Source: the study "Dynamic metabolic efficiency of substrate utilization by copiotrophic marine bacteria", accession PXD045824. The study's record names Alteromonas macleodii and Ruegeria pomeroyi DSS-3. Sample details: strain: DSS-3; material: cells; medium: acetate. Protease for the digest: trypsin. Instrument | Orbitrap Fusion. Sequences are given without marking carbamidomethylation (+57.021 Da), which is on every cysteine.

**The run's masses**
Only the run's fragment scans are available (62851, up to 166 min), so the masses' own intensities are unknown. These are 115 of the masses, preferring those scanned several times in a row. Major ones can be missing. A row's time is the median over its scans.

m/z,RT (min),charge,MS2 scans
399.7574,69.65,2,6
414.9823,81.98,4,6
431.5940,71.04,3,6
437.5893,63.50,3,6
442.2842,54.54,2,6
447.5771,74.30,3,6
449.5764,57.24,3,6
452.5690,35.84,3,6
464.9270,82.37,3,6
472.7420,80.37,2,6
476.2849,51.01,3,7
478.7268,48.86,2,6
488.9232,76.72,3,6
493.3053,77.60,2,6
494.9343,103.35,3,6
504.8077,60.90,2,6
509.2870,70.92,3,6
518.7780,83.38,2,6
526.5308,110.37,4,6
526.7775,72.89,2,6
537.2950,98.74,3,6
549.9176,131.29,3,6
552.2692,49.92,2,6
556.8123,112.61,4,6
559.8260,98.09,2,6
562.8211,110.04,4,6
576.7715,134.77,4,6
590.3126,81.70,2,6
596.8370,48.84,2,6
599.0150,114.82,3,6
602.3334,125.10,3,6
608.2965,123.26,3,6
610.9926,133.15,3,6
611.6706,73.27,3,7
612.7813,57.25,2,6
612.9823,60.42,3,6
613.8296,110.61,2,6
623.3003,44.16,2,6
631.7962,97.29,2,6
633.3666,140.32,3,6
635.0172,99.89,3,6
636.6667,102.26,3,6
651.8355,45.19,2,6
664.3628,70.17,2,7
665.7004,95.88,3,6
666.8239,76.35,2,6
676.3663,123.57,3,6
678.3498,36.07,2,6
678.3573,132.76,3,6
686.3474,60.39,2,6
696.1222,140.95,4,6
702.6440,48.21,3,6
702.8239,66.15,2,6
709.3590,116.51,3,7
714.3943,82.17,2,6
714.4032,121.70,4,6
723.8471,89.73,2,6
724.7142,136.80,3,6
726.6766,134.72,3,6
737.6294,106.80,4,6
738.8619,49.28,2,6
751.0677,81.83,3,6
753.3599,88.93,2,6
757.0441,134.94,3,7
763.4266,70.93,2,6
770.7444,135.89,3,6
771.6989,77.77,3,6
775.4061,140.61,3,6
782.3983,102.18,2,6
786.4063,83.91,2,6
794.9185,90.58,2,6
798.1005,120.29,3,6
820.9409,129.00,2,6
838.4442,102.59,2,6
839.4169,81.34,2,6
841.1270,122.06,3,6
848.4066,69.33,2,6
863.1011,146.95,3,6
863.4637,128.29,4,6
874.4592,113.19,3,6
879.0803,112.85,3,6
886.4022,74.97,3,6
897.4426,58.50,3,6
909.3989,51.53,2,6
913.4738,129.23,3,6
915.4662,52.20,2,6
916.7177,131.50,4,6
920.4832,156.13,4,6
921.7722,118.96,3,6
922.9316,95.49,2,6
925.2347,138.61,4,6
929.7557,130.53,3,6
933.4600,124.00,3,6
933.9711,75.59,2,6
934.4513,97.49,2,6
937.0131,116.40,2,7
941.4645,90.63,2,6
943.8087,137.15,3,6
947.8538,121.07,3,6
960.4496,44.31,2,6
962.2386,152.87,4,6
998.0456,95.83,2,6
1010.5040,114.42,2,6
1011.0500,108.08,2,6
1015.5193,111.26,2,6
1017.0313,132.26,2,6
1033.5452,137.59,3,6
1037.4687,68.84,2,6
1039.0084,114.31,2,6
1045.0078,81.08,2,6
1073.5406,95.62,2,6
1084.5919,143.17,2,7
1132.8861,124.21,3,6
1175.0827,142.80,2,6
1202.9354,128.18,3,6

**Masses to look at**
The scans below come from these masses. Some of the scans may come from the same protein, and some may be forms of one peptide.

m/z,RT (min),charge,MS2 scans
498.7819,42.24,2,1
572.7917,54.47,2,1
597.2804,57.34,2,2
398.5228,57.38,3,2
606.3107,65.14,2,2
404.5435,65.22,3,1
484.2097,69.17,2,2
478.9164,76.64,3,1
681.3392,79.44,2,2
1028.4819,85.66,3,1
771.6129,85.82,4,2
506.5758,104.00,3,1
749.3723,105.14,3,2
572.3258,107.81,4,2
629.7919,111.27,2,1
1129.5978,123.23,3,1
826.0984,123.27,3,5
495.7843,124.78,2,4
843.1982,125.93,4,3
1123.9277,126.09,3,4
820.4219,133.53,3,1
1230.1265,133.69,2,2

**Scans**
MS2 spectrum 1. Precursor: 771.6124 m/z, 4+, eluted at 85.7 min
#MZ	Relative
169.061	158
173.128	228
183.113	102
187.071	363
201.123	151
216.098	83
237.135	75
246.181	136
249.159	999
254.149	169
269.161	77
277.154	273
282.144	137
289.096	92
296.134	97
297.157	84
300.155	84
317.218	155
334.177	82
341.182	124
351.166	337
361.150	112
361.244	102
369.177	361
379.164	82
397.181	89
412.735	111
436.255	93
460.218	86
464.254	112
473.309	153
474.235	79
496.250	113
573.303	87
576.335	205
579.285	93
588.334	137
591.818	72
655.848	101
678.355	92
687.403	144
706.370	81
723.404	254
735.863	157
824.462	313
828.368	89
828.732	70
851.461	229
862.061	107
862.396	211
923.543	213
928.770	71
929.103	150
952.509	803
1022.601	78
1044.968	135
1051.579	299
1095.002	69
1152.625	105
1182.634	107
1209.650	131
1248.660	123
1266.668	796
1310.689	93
Top hit: EGLSLTGTHVGCDTGQCGACVVHVDGVAVK (99%)
From: Carbon-monoxide dehydrogenase, small subunit (coxS-1, Q5LT96)
What each peak is: y2 at 246.18, y3 at 317.22, y5 at 473.31, y6 at 588.33, y7 at 687.40, y8 at 824.46, y8++ at 412.74, y10 at 1022.60, y11 at 1182.63, y11++ at 591.82, y13 at 1310.69, y13++ at 655.85, y14++ at 735.86, y20++ at 1044.97, y25+++ at 862.06, y27+++ at 928.77, b2 at 187.07, b3 at 300.16, b2-H2O at 169.06, b3-H2O at 282.14, b4-H2O at 369.18, int. CGA at 289.10, int. GTH at 296.13, int. TGTH at 397.18, y25+++ isotope at 862.40, y27+++ isotope at 929.10
Probable second peptide in the scan: LYGGTVTQFSQTIK, 2+, precursor 771.91. Ions: b2 at 277.15, b3 at 334.18, y3 at 361.24, y5 at 576.34, y6 at 723.40, y7 at 851.46, y8 at 952.51, y9 at 1051.58, y10 at 1152.63, y11 at 1209.65, y12 at 1266.67

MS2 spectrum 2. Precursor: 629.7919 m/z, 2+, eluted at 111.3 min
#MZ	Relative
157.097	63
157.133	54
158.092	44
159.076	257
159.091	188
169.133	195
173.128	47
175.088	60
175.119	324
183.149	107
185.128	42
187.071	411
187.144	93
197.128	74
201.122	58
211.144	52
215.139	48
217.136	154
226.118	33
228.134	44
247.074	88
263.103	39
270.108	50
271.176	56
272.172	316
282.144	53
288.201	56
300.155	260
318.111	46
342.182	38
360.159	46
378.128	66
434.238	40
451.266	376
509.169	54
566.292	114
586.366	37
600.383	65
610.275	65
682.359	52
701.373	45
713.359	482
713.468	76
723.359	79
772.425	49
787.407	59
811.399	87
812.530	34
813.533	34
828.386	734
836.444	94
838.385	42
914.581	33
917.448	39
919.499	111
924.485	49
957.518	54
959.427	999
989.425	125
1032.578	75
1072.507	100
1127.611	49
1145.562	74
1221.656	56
Top hit: DAIMDFDYLR (99%)
From: NADH-quinone oxidoreductase subunit F (nuoF, Q5LPS2)
What each peak is: y1 at 175.12, y2 at 288.20, y3 at 451.27, y4 at 566.29, y5 at 713.36, y6 at 828.39, y7 at 959.43, y8 at 1072.51, b2 at 187.07, b3 at 300.16, y1-NH3 at 158.09, y2-NH3 at 271.18, y3-NH3 at 434.24, b3-H2O at 282.14, a2 at 159.08, int. AI-CO at 157.13, int. AI at 185.13, int. MD at 247.07, int. DF at 263.10, int. IMD at 360.16, int. DFD at 378.13, int. MDFD at 509.17
Probable second peptide in the scan: VGADTVLAQIIR, 2+, precursor 628.37. Ions: b2 at 157.10, b3 at 228.13, y5 at 600.38, y6 at 713.47, y7 at 812.53

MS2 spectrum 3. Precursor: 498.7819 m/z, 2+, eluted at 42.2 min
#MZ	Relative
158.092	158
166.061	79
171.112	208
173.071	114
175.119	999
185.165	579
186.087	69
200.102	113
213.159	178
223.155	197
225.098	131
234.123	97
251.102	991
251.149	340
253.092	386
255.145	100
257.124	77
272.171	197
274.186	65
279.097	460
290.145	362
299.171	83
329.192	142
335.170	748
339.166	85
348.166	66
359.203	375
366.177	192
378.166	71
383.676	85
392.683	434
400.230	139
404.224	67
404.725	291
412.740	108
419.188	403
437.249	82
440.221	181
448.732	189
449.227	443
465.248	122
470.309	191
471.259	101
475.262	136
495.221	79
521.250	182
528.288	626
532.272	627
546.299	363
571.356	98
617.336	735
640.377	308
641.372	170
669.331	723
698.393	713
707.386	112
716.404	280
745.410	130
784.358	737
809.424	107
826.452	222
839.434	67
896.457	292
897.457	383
Top hit: VAQGLGAAGPR (99%)
From: Drug resistance transporter, Bcr/CflA subfamily (SPO2071, Q5LRQ4)
What each peak is: y1 at 175.12, y2 at 272.17, y3 at 329.19, y4 at 400.23, y6 at 528.29, y7 at 641.37, y8 at 698.39, y9 at 826.45, b2 at 171.11, b3 at 299.17, y1-NH3 at 158.09, y2-NH3 at 255.15, y9-NH3 at 809.42, b4-NH3 at 339.17, b9-H2O at 707.39, int. GAA at 200.10, int. AQG at 257.12
Probable second peptide in the scan: DYVAAAQTR, 2+, precursor 497.75. Ions: b2 at 279.10, b3 at 378.17, y3 at 404.22, y4 at 475.26, y5 at 546.30, y6 at 617.34, y7 at 716.40

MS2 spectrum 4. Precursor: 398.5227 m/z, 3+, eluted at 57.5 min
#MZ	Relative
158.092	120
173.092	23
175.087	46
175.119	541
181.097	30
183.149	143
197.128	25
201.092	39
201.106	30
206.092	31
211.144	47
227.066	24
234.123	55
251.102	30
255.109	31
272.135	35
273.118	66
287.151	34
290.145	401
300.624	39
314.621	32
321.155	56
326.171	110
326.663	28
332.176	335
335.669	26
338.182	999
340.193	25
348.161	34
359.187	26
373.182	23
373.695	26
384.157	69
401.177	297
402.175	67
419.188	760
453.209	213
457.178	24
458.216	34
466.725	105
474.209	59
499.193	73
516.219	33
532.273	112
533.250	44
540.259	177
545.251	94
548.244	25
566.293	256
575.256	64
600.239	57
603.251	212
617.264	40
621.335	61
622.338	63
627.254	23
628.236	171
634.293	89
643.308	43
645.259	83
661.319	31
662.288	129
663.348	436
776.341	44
Top hit: NFRDEIEDR (99%)
From: NADH-quinone oxidoreductase subunit F (nuoF, Q5LPS2)
What each peak is: y1 at 175.12, y2 at 290.15, y3 at 419.19, y4 at 532.27, y5 at 661.32, y6 at 776.34, y7++ at 466.73, y8++ at 540.26, b4 at 533.25, b5 at 662.29, y1-NH3 at 158.09, y2-H2O at 272.14, y2-NH3 at 273.12, y3-H2O at 401.18, y3-H2O++ at 201.09, y5-H2O at 643.31, y7-NH3++ at 458.22, b4-NH3 at 516.22, b5-NH3 at 645.26, a2 at 234.12, a5 at 634.29, int. FRDE at 548.24

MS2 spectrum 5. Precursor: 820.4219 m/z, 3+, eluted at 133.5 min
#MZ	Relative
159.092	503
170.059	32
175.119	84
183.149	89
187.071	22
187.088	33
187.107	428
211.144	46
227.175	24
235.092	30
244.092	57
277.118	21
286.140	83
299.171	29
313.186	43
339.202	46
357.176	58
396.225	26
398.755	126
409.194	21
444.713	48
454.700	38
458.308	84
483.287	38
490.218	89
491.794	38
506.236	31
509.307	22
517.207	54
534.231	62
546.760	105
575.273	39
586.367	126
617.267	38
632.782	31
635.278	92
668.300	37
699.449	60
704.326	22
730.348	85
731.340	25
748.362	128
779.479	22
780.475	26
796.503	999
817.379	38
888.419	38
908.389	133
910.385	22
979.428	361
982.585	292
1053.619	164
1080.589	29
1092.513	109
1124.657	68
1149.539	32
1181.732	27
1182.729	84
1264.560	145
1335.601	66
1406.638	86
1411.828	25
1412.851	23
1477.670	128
Top hit: [Gln->pyro-Glu]-QVEGHTICALGDAAAWPIQGLIR (99%)
From: NADH-quinone oxidoreductase subunit F (nuoF, Q5LPS2)
What each peak is: y1 at 175.12, y4 at 458.31, y5 at 586.37, y6 at 699.45, y7 at 796.50, y7++ at 398.76, y8 at 982.59, y8++ at 491.79, y9 at 1053.62, y10 at 1124.66, b5 at 534.23, b6 at 635.28, b7 at 748.36, b8 at 908.39, b8++ at 454.70, b9 at 979.43, b9++ at 490.22, b10 at 1092.51, b10++ at 546.76, b11 at 1149.54, b11++ at 575.27, b12 at 1264.56, b12++ at 632.78, b13 at 1335.60, b13++ at 668.30, b14 at 1406.64, b15 at 1477.67, y7-NH3 at 779.48, b5-NH3 at 517.21, b6-H2O at 617.27, b7-H2O at 730.35, b7-NH3 at 731.34, a5 at 506.24, int. PI-CO at 183.15, int. EG at 187.07, int. PI at 211.14, int. LI at 227.18, int. GDA at 244.09, int. VEG at 286.14, int. IQG at 299.17, int. PIQ at 339.20, int. ALGD at 357.18, int. PIQG at 396.23, int. PIQGL at 509.31, imm. W at 159.09

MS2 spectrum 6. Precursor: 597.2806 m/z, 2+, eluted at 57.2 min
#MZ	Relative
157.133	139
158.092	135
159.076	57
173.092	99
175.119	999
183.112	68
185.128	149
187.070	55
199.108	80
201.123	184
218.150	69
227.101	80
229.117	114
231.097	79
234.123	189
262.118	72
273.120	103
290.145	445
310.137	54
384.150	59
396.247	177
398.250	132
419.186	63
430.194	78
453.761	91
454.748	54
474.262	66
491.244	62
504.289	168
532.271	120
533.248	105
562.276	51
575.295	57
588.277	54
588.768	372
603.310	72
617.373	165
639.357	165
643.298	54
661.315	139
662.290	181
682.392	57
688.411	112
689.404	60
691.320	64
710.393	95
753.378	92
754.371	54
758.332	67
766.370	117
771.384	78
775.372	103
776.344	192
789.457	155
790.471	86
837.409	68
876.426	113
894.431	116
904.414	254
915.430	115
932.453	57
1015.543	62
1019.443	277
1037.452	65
Same neutral mass as scan 4, at another charge and at about the same time. The peaks in common include that scan's b4, b5, y1, y2, y3, y4, y5 and y6.
Top hit: NFRDEIEDR (99%)
From: NADH-quinone oxidoreductase subunit F (nuoF, Q5LPS2)
What each peak is: y1 at 175.12, y2 at 290.15, y3 at 419.19, y4 at 532.27, y5 at 661.32, y6 at 776.34, y7 at 932.45, b2 at 262.12, b4 at 533.25, b5 at 662.29, b6 at 775.37, b7 at 904.41, b8 at 1019.44, y1-NH3 at 158.09, y2-NH3 at 273.12, y5-H2O at 643.30, a2 at 234.12, a7 at 876.43, prec-H2O++ at 588.28, prec-NH3++ at 588.77
Probable second peptide in the scan: EVIKDADPETALSNKR, 3+, precursor 595.98. Ions: b2 at 229.12, y4 at 504.29, y5 at 617.37, y6 at 688.41, b7 at 771.38, y7 at 789.46

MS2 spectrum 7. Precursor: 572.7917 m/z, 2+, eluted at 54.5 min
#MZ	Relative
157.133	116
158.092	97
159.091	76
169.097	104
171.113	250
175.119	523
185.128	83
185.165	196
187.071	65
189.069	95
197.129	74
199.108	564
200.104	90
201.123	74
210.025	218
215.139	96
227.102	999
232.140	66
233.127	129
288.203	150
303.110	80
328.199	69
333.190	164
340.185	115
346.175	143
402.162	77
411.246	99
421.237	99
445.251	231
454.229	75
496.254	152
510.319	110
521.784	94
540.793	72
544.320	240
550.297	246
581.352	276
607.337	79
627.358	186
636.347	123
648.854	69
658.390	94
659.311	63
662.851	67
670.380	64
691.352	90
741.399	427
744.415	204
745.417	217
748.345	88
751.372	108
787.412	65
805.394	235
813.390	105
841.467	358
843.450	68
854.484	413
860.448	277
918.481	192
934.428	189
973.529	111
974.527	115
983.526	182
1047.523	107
Top hit: PEINM[Oxidation]VVNGR (99%)
From: Carbon-monoxide dehydrogenase, small subunit (coxS-1, Q5LT96)
What each peak is: y1 at 175.12, y2 at 232.14, y4 at 445.25, y5 at 544.32, y6 at 691.35, y7 at 805.39, y8 at 918.48, y9 at 1047.52, b2 at 227.10, b3 at 340.19, b4 at 454.23, y1-NH3 at 158.09, y6-CH4SO at 627.36, y7-CH4SO at 741.40, y8-CH4SO at 854.48, y9-CH4SO at 983.53, a2 at 199.11, prec-CH4SO++ at 540.79
Probable second peptide in the scan: VAIDSGAAIQAK, 2+, precursor 572.32. Ions: b2 at 171.11, y7 at 658.39, y8 at 745.42, y9 at 860.45, y10 at 973.53

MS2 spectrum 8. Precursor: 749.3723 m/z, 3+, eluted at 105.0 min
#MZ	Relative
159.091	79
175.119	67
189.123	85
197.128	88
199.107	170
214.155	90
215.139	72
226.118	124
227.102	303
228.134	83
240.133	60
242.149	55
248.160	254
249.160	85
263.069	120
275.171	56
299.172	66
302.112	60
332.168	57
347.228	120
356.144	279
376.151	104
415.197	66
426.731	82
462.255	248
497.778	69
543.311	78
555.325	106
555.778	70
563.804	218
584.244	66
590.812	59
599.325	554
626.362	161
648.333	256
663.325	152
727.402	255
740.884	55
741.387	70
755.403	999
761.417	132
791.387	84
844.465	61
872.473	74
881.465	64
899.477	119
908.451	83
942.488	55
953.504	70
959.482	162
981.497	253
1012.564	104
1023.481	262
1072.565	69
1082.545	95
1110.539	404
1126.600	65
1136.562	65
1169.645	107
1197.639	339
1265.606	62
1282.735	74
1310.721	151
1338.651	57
Top hit: LVRGEAEPEEIDM[Oxidation]LWDVTK (99%)
From: NADH-quinone oxidoreductase subunit F (nuoF, Q5LPS2)
What each peak is: y2 at 248.16, y3 at 347.23, y4 at 462.26, y5 at 648.33, y6 at 761.42, y7 at 908.45, y8 at 1023.48, y9 at 1136.56, y10 at 1265.61, b5 at 555.33, b6 at 626.36, b7 at 755.40, b8++ at 426.73, b9 at 981.50, b10 at 1110.54, b10++ at 555.78, b12 at 1338.65, y8-CH4SO at 959.48, y9-CH4SO at 1072.57, a9 at 953.50, a10 at 1082.55, int. EP-CO at 199.11, int. EP at 227.10, int. DM[Oxidation] at 263.07, int. WD at 302.11, int. EPE at 356.14, int. IDM[Oxidation] at 376.15, int. LWD at 415.20, imm. W at 159.09

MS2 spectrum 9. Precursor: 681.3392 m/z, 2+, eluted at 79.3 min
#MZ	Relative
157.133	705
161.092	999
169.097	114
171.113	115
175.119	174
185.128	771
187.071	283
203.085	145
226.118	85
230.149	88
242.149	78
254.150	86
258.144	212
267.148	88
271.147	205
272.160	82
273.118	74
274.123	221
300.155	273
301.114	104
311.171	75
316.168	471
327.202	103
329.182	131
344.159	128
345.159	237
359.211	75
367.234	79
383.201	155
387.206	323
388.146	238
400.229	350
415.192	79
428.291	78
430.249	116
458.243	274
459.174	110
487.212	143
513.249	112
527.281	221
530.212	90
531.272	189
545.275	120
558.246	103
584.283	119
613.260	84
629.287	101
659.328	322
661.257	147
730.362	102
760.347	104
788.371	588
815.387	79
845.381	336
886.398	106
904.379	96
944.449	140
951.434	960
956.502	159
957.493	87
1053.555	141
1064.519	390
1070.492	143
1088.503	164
Top hit: AIMAASGQDVSGIAA (99%)
From: Carbon-monoxide dehydrogenase, small subunit (coxS-1, Q5LT96)
What each peak is: y2 at 161.09, b2 at 185.13, b3 at 316.17, b4 at 387.21, b5 at 458.24, b6 at 545.28, b9 at 845.38, b10 at 944.45, b12 at 1088.50, b7-H2O at 584.28, b12-H2O at 1070.49, a2 at 157.13, a4 at 359.21, a5 at 430.25, int. GIA at 242.15, int. SGI at 258.14, int. SGQ at 273.12, int. MAA at 274.12, int. GQD at 301.11, int. SGIA at 329.18, int. ASGQ at 344.16, int. SGQD at 388.15

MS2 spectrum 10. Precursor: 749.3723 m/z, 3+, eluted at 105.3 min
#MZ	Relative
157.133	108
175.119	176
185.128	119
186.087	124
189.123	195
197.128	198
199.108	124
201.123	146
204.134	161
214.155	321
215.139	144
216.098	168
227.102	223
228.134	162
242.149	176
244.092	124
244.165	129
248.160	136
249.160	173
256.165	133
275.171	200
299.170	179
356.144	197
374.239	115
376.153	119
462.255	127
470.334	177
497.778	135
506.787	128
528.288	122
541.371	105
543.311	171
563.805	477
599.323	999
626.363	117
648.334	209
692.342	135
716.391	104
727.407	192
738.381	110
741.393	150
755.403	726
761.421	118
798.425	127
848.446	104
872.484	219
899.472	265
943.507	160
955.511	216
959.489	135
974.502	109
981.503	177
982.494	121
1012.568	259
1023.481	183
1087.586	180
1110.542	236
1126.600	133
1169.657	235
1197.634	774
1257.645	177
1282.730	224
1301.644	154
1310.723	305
Same precursor as scan 8 and at about the same time. The peaks in common include that scan's b7, b9, b10, y2, y4, y5, y6 and y8.
Top hit: LVRGEAEPEEIDM[Oxidation]LWDVTK (99%)
From: NADH-quinone oxidoreductase subunit F (nuoF, Q5LPS2)
What each peak is: y2 at 248.16, y4 at 462.26, y5 at 648.33, y6 at 761.42, y8 at 1023.48, b6 at 626.36, b7 at 755.40, b9 at 981.50, b10 at 1110.54, y8-CH4SO at 959.49, b7-NH3 at 738.38, a7 at 727.41

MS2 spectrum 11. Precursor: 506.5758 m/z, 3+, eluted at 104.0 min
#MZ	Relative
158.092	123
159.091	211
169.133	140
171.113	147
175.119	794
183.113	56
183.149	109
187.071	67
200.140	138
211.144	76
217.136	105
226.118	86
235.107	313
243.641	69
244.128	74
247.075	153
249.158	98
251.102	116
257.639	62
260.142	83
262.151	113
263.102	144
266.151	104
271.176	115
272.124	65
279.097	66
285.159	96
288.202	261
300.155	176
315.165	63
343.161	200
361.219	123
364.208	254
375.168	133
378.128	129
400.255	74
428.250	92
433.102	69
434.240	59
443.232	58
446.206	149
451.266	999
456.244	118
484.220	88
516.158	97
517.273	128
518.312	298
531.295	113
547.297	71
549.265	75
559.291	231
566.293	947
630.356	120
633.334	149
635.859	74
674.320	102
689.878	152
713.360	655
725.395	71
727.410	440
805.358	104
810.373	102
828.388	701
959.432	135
Relative to scan 2, this peptide measures about 259.14 Da heavier. Shared peaks include that scan's y1, y2, y3, y4, y5, y6 and y7. Shifted by that mass: scan 2's b2 to 446.21 (b4 here), b3 to 559.29 (b5 here).
Top hit: MKDAIMDFDYLR (99%)
From: NADH-quinone oxidoreductase subunit F (nuoF, Q5LPS2)
What each peak is: y1 at 175.12, y2 at 288.20, y3 at 451.27, y4 at 566.29, y5 at 713.36, y6 at 828.39, y7 at 959.43, b2 at 260.14, b3 at 375.17, b4 at 446.21, b5 at 559.29, b7 at 805.36, y1-NH3 at 158.09, y2-NH3 at 271.18, y3-NH3 at 434.24, y4-NH3 at 549.27, y6-H2O at 810.37, a5 at 531.30, int. DA at 187.07, int. DF-CO at 235.11, int. KD at 244.13, int. MD at 247.08, int. DY-CO at 251.10, int. DF at 263.10, int. DY at 279.10, int. DAI at 300.16, int. KDA at 315.17, int. DFD at 378.13, int. KDAI at 428.25

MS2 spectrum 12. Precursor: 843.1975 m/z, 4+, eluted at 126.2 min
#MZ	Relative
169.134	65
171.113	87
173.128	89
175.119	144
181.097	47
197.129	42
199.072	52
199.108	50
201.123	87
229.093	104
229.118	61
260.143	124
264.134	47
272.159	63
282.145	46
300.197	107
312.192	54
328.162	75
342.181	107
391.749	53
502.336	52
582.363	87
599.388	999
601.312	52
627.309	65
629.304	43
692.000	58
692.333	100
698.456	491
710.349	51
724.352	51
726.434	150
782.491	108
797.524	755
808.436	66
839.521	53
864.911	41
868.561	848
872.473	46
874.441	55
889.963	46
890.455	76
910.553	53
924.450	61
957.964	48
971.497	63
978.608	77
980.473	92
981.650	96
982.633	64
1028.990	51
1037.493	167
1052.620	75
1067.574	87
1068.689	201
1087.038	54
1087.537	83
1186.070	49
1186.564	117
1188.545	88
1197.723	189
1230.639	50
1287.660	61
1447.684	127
Top hit: MKPPFPAGAGLYGCPTTVNNVESIAVVPTILR (99%)
From: NADH-quinone oxidoreductase subunit F (nuoF, Q5LPS2)
What each peak is: y1 at 175.12, y4 at 502.34, y5 at 599.39, y5++ at 300.20, y6 at 698.46, y7 at 797.52, y8 at 868.56, y9 at 981.65, y10 at 1068.69, y11 at 1197.72, b2 at 260.14, b5 at 601.31, b11 at 1067.57, b12 at 1230.64, b13 at 1287.66, b14 at 1447.68, b14++ at 724.35, b19++ at 980.47, b20++ at 1037.49, b21++ at 1087.04, y5-NH3 at 582.36, b17-H2O++ at 864.91, b20-NH3++ at 1028.99, b23-H2O++ at 1186.07, b23-NH3++ at 1186.56, int. VP-CO at 169.13, int. GL at 171.11, int. TV-CO at 173.13, int. PT-H2O at 181.10, int. VP at 197.13, int. PT at 199.11, int. TV at 201.12, int. NN at 229.09, int. VE at 229.12, int. SIA at 272.16, int. PTI at 312.19, int. VNN at 328.16, int. PPF at 342.18, int. PTTVNN at 627.31, b21++ isotope at 1087.54

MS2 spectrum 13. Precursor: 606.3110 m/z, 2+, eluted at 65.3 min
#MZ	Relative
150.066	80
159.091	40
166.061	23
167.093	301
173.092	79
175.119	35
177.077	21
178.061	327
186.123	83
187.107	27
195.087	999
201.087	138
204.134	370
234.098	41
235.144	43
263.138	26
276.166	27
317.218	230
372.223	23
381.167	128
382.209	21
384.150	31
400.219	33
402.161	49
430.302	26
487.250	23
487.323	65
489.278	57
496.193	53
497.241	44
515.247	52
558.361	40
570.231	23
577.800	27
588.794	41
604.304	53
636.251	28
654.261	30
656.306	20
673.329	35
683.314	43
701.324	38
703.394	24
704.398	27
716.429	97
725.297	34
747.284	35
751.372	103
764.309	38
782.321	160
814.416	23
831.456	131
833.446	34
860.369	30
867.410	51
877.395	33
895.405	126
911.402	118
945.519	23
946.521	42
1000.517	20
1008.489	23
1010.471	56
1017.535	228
Top hit: GHWDGTAGIIGK (99%)
From: NADH-quinone oxidoreductase subunit F (nuoF, Q5LPS2)
What each peak is: y2 at 204.13, y3 at 317.22, y4 at 430.30, y5 at 487.32, y6 at 558.36, y8 at 716.43, y9 at 831.46, y10 at 1017.54, y11++ at 577.80, b2 at 195.09, b3 at 381.17, b4 at 496.19, b6 at 654.26, b7 at 725.30, b8 at 782.32, b9 at 895.41, b10 at 1008.49, y2-H2O at 186.12, y2-NH3 at 187.11, y10-NH3 at 1000.52, b2-H2O at 177.08, b6-H2O at 636.25, b8-H2O at 764.31, b9-H2O at 877.40, a2 at 167.09, a9 at 867.41, int. TA at 173.09, imm. W at 159.09

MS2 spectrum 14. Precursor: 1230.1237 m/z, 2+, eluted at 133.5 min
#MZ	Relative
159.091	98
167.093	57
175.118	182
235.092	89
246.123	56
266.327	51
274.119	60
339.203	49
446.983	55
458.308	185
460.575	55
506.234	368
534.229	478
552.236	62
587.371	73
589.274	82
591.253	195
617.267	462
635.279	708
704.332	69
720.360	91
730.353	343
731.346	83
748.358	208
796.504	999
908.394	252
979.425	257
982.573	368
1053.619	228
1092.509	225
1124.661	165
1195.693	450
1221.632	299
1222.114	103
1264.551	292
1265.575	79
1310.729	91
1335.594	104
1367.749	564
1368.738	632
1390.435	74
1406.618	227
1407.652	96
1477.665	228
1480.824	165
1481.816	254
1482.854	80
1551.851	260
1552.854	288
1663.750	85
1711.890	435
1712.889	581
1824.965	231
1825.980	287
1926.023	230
Same neutral mass as scan 5, in a different charge state and at about the same time. Recurring here: that scan's b14, b15, y1, y4, y7, y8, y9 and y10.
Top hit: [Gln->pyro-Glu]-QVEGHTICALGDAAAWPIQGLIR (99%)
From: NADH-quinone oxidoreductase subunit F (nuoF, Q5LPS2)
What each peak is: y1 at 175.12, y4 at 458.31, y7 at 796.50, y8 at 982.57, y9 at 1053.62, y10 at 1124.66, y11 at 1195.69, y12 at 1310.73, y13 at 1367.75, y14 at 1480.82, y15 at 1551.85, y16 at 1711.89, y17 at 1824.97, y18 at 1926.02, b5 at 534.23, b6 at 635.28, b7 at 748.36, b8 at 908.39, b9 at 979.43, b10 at 1092.51, b12 at 1264.55, b13 at 1335.59, b14 at 1406.62, b15 at 1477.67, b16 at 1663.75, b6-H2O at 617.27, b7-H2O at 730.35, b7-NH3 at 731.35, a5 at 506.23, prec-NH3++ at 1221.63, int. IC at 274.12, int. PIQ at 339.20, imm. W at 159.09, y14 isotope at 1481.82, y15 isotope at 1552.85, y16 isotope at 1712.89, y17 isotope at 1825.98

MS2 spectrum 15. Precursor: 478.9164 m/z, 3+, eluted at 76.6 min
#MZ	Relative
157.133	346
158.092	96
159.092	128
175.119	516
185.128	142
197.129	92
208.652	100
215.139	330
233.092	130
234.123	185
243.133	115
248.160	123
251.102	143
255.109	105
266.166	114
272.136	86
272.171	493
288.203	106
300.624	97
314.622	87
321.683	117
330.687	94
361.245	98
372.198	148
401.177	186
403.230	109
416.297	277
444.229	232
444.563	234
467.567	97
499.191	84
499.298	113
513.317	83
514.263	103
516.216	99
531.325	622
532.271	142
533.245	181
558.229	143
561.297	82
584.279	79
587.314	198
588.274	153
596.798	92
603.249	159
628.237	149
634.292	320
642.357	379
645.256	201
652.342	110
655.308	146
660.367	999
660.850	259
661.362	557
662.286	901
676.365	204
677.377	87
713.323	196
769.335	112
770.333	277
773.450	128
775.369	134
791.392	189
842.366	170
Compared with scan 6, the neutral mass is about 241.18 Da heavier. Recurring here: that scan's b4, b5 and b6. Shifted by that mass: scan 6's y1 to 416.30 (y3 here), y2 to 531.33 (y4 here), y3 to 660.37 (y5 here), y4 to 773.45 (y6 here).
Top hit: NFRDEIEDRIK (99%)
From: NADH-quinone oxidoreductase subunit F (nuoF, Q5LPS2)
What each peak is: y3 at 416.30, y3++ at 208.65, y4 at 531.33, y4++ at 266.17, y5 at 660.37, y5++ at 330.69, y6 at 773.45, y9++ at 587.31, y10++ at 660.85, b4 at 533.25, b5 at 662.29, b6 at 775.37, b9++ at 588.27, y4-H2O at 513.32, y5-H2O at 642.36, y5-H2O++ at 321.68, y10-NH3++ at 652.34, b4-NH3 at 516.22, b5-NH3 at 645.26, a2 at 234.12, a5 at 634.29, int. EI-CO at 215.14, int. EI at 243.13, int. RD at 272.14, int. RDE at 401.18, int. RDEI at 514.26

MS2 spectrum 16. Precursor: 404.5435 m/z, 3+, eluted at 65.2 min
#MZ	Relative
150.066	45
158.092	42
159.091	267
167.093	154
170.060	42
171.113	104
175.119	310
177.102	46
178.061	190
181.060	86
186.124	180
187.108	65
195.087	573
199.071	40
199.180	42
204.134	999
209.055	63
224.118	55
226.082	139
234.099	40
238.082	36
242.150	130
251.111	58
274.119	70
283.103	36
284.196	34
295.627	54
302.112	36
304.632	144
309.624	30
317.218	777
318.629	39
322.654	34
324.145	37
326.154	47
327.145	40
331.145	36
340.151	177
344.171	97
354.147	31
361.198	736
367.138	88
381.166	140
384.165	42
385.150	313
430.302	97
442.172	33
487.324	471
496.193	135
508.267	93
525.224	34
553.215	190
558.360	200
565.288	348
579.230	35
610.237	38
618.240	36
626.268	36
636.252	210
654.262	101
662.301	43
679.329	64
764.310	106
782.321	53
Same neutral mass as scan 13, in a different charge state and at about the same time. The peaks in common include scan 13's b4, b6, b8, y2, y3, y4, y5 and y6.
Top hit: GHWDGTAGIIGK (99%)
From: NADH-quinone oxidoreductase subunit F (nuoF, Q5LPS2)
What each peak is: y2 at 204.13, y3 at 317.22, y4 at 430.30, y5 at 487.32, y6 at 558.36, b2 at 195.09, b3 at 381.17, b4 at 496.19, b5 at 553.22, b6 at 654.26, b8 at 782.32, y2-H2O at 186.12, y2-NH3 at 187.11, b6-H2O at 636.25, b6-H2O++ at 318.63, b7-H2O++ at 354.15, b8-H2O at 764.31, a2 at 167.09, a6 at 626.27, int. GI at 171.11, int. AGI at 242.15, int. WD-CO at 274.12, int. GII at 284.20, int. WD at 302.11, int. HW at 324.15, imm. W at 159.09

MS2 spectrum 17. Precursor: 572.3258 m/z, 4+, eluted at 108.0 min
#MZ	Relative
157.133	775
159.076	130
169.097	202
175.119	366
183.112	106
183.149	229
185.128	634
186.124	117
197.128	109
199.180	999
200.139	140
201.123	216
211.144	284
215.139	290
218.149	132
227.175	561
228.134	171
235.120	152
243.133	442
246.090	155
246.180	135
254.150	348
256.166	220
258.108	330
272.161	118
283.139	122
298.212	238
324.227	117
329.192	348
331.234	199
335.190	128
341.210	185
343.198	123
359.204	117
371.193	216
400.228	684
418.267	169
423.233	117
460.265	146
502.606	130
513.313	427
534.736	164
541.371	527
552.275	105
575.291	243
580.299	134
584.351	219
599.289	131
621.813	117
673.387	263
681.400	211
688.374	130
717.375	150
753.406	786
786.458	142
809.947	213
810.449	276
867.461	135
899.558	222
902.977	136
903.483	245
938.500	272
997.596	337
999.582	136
Top hit: ILALAADIPHLGRLDSPDATVK (90%)
From: NIF system FeS cluster assembly NifU N-terminal domain-containing protein (SPO1683, Q5LST3)
What each peak is: y2 at 246.18, y4 at 418.27, y7 at 717.38, y14++ at 753.41, y14+++ at 502.61, y15++ at 809.95, y16++ at 867.46, y17++ at 902.98, y18++ at 938.50, b2 at 227.18, b3 at 298.21, y4-NH3++ at 201.12, b12-H2O++ at 584.35, a2 at 199.18, int. ALA at 256.17, int. AAD at 258.11, int. LAAD at 371.19, y15++ isotope at 810.45, y17++ isotope at 903.48
Probable second peptide in the scan: ASLLNLNGNIHYLNAPAIAGPR, 4+, precursor 573.07. Ions: b2 at 159.08, y1 at 175.12, b3 at 272.16, y3 at 329.19, y4 at 400.23, y5 at 513.31, y7 at 681.40

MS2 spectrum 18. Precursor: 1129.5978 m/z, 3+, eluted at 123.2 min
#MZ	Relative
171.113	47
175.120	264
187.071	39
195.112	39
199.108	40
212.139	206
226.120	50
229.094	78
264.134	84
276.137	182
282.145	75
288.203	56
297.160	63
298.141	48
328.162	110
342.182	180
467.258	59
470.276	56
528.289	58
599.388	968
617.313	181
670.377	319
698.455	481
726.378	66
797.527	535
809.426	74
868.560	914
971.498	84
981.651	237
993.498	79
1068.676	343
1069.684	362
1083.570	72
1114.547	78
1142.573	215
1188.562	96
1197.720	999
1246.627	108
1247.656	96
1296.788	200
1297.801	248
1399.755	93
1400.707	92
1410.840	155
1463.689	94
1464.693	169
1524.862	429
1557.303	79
Top hit: M[Oxidation]KPPFPAGAGLYGCPTTVNNVESIAVVPTILR at M+1 (99%)
From: NADH-quinone oxidoreductase subunit F (nuoF, Q5LPS2)
What each peak is: y1 at 175.12, y2 at 288.20, y5 at 599.39, y6 at 698.46, y7 at 797.53, y8 at 868.56, y9 at 981.65, y10 at 1068.68, y11 at 1197.72, y12 at 1296.79, y13 at 1410.84, y14 at 1524.86, b2 at 276.14, b5 at 617.31, b11 at 1083.57, b12 at 1246.63, b14 at 1463.69, b2-CH4SO at 212.14, int. GL at 171.11, int. PP at 195.11, int. PT at 199.11, int. PAG at 226.12, int. NN at 229.09, int. VNN at 328.16, int. PPF at 342.18, int. PAGAGL at 467.26, int. KPPF at 470.28, y10 isotope at 1069.68, y12 isotope at 1297.80, b14 isotope at 1464.69

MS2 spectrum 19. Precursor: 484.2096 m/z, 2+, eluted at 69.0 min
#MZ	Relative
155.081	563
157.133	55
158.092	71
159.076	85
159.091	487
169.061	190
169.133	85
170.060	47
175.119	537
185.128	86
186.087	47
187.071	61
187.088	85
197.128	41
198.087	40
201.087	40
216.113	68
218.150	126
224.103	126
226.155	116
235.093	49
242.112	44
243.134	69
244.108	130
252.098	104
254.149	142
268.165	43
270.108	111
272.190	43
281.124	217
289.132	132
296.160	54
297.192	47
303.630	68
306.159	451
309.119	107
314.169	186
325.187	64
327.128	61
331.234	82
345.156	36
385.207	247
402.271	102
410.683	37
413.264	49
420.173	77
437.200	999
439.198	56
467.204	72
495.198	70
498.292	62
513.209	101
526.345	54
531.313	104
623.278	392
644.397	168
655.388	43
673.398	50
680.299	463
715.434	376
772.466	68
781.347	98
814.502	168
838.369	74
Top hit: EGTGWMMR (99%)
From: NADH-quinone oxidoreductase subunit F (nuoF, Q5LPS2)
What each peak is: y1 at 175.12, y2 at 306.16, y3 at 437.20, y4 at 623.28, y5 at 680.30, y6 at 781.35, y7 at 838.37, b2 at 187.07, y1-NH3 at 158.09, y2-NH3 at 289.13, y3-NH3 at 420.17, y4-NH3++ at 303.63, y7-H2O++ at 410.68, b2-H2O at 169.06, b3-H2O at 270.11, b4-H2O at 327.13, b5-H2O at 513.21, a2 at 159.08, int. GW-CO at 216.11, int. GW at 244.11, int. TGW at 345.16, imm. W at 159.09
Probable second peptide in the scan: GPVAIEAIAK, 2+, precursor 484.79. Ions: b2 at 155.08, y2 at 218.15, b3 at 254.15, b4 at 325.19, y3 at 331.23, y4 at 402.27, y5 at 531.31, y6 at 644.40, y7 at 715.43, y8 at 814.50

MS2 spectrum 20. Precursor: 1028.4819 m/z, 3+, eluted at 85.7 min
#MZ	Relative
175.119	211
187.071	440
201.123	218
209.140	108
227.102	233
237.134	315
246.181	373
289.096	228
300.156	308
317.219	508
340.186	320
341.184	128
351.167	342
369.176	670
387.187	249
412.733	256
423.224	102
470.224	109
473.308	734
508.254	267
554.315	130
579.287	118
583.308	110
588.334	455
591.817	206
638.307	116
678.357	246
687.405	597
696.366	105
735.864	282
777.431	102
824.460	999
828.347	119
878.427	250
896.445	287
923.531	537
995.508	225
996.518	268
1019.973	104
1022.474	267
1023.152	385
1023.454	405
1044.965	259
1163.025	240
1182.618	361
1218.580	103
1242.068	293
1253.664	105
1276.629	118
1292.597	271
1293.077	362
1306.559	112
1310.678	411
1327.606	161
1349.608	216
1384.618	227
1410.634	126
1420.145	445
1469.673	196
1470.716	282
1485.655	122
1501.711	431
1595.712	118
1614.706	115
Same neutral mass as scan 1, at another charge and at about the same time. The peaks in common include scan 1's y7, y8, y8++, y11, y11++, y13, y14++ and y20++.
Top hit: EGLSLTGTHVGCDTGQCGACVVHVDGVAVK (99%)
From: Carbon-monoxide dehydrogenase, small subunit (coxS-1, Q5LT96)
What each peak is: y2 at 246.18, y3 at 317.22, y5 at 473.31, y6 at 588.33, y7 at 687.41, y8 at 824.46, y8++ at 412.73, y9 at 923.53, y11 at 1182.62, y11++ at 591.82, y12 at 1253.66, y13 at 1310.68, y14 at 1470.72, y14++ at 735.86, y20++ at 1044.97, y22++ at 1163.03, y24++ at 1242.07, y25++ at 1292.60, b2 at 187.07, b3 at 300.16, b4 at 387.19, b9 at 896.45, b10 at 995.51, b13 at 1327.61, b15 at 1485.66, b4-H2O at 369.18, b6-H2O at 583.31, b9-H2O at 878.43, b14-H2O at 1410.63, b16-H2O at 1595.71, prec-H2O+++ at 1022.47, int. LS at 201.12, int. HV-CO at 209.14, int. HV at 237.13, int. QC at 289.10, b10 isotope at 996.52

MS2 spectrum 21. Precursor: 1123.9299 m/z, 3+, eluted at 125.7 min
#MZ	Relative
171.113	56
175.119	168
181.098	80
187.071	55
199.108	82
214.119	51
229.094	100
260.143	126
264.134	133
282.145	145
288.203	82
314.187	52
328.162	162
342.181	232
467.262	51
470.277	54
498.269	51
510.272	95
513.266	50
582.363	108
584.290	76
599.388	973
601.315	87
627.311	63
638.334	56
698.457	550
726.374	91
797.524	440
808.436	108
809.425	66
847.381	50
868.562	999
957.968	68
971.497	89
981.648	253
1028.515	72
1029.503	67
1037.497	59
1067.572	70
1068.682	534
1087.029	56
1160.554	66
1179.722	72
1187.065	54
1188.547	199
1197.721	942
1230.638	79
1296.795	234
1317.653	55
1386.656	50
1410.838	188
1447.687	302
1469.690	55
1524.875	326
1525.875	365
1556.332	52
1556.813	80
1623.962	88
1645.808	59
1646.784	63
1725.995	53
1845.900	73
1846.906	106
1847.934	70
The same neutral mass as scan 12, in a different charge state. The peaks in common include that scan's y1, y5, y6, y7, y8, y9, y10 and y11.
Top hit: MKPPFPAGAGLYGCPTTVNNVESIAVVPTILR (99%)
From: NADH-quinone oxidoreductase subunit F (nuoF, Q5LPS2)
What each peak is: y1 at 175.12, y2 at 288.20, y5 at 599.39, y6 at 698.46, y7 at 797.52, y8 at 868.56, y9 at 981.65, y10 at 1068.68, y11 at 1197.72, y12 at 1296.80, y13 at 1410.84, y14 at 1524.88, b2 at 260.14, b5 at 601.32, b11 at 1067.57, b12 at 1230.64, b14 at 1447.69, b18 at 1845.90, b20++ at 1037.50, b21++ at 1087.03, y5-NH3 at 582.36, y11-H2O at 1179.72, b5-NH3 at 584.29, int. GL at 171.11, int. PT-H2O at 181.10, int. PT at 199.11, int. VN at 214.12, int. NN at 229.09, int. VNN at 328.16, int. PPF at 342.18, int. PAGAGL at 467.26, int. KPPF at 470.28, int. PPFPA at 510.27, int. PTTVN at 513.27, int. PTTVNN at 627.31, y14 isotope at 1525.88, b18 isotope at 1846.91

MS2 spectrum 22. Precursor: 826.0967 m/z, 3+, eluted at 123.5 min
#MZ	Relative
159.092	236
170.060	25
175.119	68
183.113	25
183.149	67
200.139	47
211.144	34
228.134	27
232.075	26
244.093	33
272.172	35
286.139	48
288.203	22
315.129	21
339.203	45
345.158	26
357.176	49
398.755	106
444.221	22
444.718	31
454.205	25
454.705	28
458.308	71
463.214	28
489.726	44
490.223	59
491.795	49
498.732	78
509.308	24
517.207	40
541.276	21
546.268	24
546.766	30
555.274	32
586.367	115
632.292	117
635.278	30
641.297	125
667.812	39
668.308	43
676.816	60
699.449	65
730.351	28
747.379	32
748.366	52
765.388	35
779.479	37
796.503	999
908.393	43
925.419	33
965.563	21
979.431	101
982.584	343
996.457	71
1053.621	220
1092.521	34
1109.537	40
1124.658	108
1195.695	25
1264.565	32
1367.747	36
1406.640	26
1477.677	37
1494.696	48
Compared with scan 5, this peptide measures about 17.02 Da heavier. The peaks in common include that scan's y5, y6, y7, y7++, y8, y8++, y9 and y10. Moved by the same mass, divided by the ion's charge: that scan's b7 to 765.39, b8 to 925.42, b8++ to 463.21, b9 to 996.46, b9++ to 498.73.
Top hit: QVEGHTICALGDAAAWPIQGLIR (99%)
From: NADH-quinone oxidoreductase subunit F (nuoF, Q5LPS2)
What each peak is: y1 at 175.12, y2 at 288.20, y4 at 458.31, y5 at 586.37, y6 at 699.45, y7 at 796.50, y7++ at 398.76, y8 at 982.58, y8++ at 491.80, y9 at 1053.62, y10 at 1124.66, y11 at 1195.70, y13 at 1367.75, b2 at 228.13, b3 at 357.18, b7 at 765.39, b8 at 925.42, b8++ at 463.21, b9 at 996.46, b9++ at 498.73, b10 at 1109.54, b10++ at 555.27, b12++ at 641.30, b13++ at 676.82, b15 at 1494.70, y7-NH3 at 779.48, y8-NH3 at 965.56, b6-NH3 at 635.28, b7-H2O at 747.38, b7-NH3 at 748.37, b8-NH3 at 908.39, b8-H2O++ at 454.21, b9-NH3 at 979.43, b9-H2O++ at 489.73, b9-NH3++ at 490.22, b10-NH3 at 1092.52, b10-H2O++ at 546.27, b12-NH3 at 1264.57, b12-H2O++ at 632.29, b13-H2O++ at 667.81, b13-NH3++ at 668.31, b14-NH3 at 1406.64, b15-NH3 at 1477.68, a2 at 200.14, int. PI-CO at 183.15, int. PI at 211.14, int. CA at 232.08, int. GDA at 244.09, int. VEG at 286.14, int. GDAA at 315.13, int. PIQ at 339.20, int. ICA at 345.16, int. PIQGL at 509.31, imm. W at 159.09, b8-H2O++ isotope at 454.71, b10-H2O++ isotope at 546.77

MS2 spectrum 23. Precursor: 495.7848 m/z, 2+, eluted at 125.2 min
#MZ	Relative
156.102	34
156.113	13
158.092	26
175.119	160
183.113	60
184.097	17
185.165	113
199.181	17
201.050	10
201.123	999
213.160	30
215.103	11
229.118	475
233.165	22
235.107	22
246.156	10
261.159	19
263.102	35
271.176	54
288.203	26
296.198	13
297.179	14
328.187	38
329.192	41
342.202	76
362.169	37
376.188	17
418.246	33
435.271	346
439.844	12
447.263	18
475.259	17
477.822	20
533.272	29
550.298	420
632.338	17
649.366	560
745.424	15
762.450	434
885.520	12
Top hit: DLLVDFLR (99%)
From: Carbon-monoxide dehydrogenase, small subunit (coxS-1, Q5LT96)
What each peak is: y1 at 175.12, y2 at 288.20, y3 at 435.27, y4 at 550.30, y5 at 649.37, y6 at 762.45, b2 at 229.12, b3 at 342.20, y1-NH3 at 158.09, y2-NH3 at 271.18, y3-NH3 at 418.25, y4-NH3 at 533.27, y5-NH3 at 632.34, y6-NH3 at 745.42, a2 at 201.12, int. LV-CO at 185.17, int. LV at 213.16, int. VD at 215.10, int. FL-CO at 233.17, int. DF-CO at 235.11, int. FL at 261.16, int. DF at 263.10, int. LVD at 328.19, int. VDF at 362.17, int. DFL at 376.19

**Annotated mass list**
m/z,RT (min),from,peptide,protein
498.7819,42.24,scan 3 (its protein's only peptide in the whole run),VAQGLGAAGPR,"Drug resistance transporter, Bcr/CflA subfamily (Q5LRQ4) (rests on one peptide)"
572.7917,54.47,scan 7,PEINM[Oxidation]VVNGR,coxS-1
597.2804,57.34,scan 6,NFRDEIEDR,nuoF
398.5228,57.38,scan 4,NFRDEIEDR,nuoF
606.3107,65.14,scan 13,GHWDGTAGIIGK,nuoF
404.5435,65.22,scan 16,GHWDGTAGIIGK,nuoF
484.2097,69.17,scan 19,EGTGWMMR,nuoF
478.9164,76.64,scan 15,NFRDEIEDRIK,nuoF
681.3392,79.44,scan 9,AIMAASGQDVSGIAA,coxS-1
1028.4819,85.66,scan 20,EGLSLTGTHVGCDTGQCGACVVHVDGVAVK,coxS-1
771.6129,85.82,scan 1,EGLSLTGTHVGCDTGQCGACVVHVDGVAVK,coxS-1
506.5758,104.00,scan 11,MKDAIMDFDYLR,nuoF
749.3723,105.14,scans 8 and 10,LVRGEAEPEEIDM[Oxidation]LWDVTK,nuoF
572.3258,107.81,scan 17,ILALAADIPHLGRLDSPDATVK,NIF system FeS cluster assembly NifU N-terminal domain-containing protein (Q5LST3)
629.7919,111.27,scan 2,DAIMDFDYLR,nuoF
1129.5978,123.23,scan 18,M[Oxidation]KPPFPAGAGLYGCPTTVNNVESIAVVPTILR at M+1,nuoF
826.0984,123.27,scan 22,QVEGHTICALGDAAAWPIQGLIR,nuoF
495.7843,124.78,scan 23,DLLVDFLR,coxS-1
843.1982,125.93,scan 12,MKPPFPAGAGLYGCPTTVNNVESIAVVPTILR,nuoF
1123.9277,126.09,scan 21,MKPPFPAGAGLYGCPTTVNNVESIAVVPTILR,nuoF
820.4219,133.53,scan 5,[Gln->pyro-Glu]-QVEGHTICALGDAAAWPIQGLIR,nuoF
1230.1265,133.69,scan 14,[Gln->pyro-Glu]-QVEGHTICALGDAAAWPIQGLIR,nuoF

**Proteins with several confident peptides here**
- Scans 1, 7, 9, 20 and 23: 4 peptides of Carbon-monoxide dehydrogenase, small subunit (coxS-1, Q5LT96). These scans cover residues 2-11, 21-58 and 146-160 of its 161 residues.
- Scans 2, 4, 5, 6, 8, 10, 11, 12, 13, 14, 15, 16, 18, 19, 21 and 22: 9 peptides of NADH-quinone oxidoreductase subunit F (nuoF, Q5LPS2). These scans cover residues 27-38, 192-223, 299-310, 355-362 and 367-419 of its 432 residues.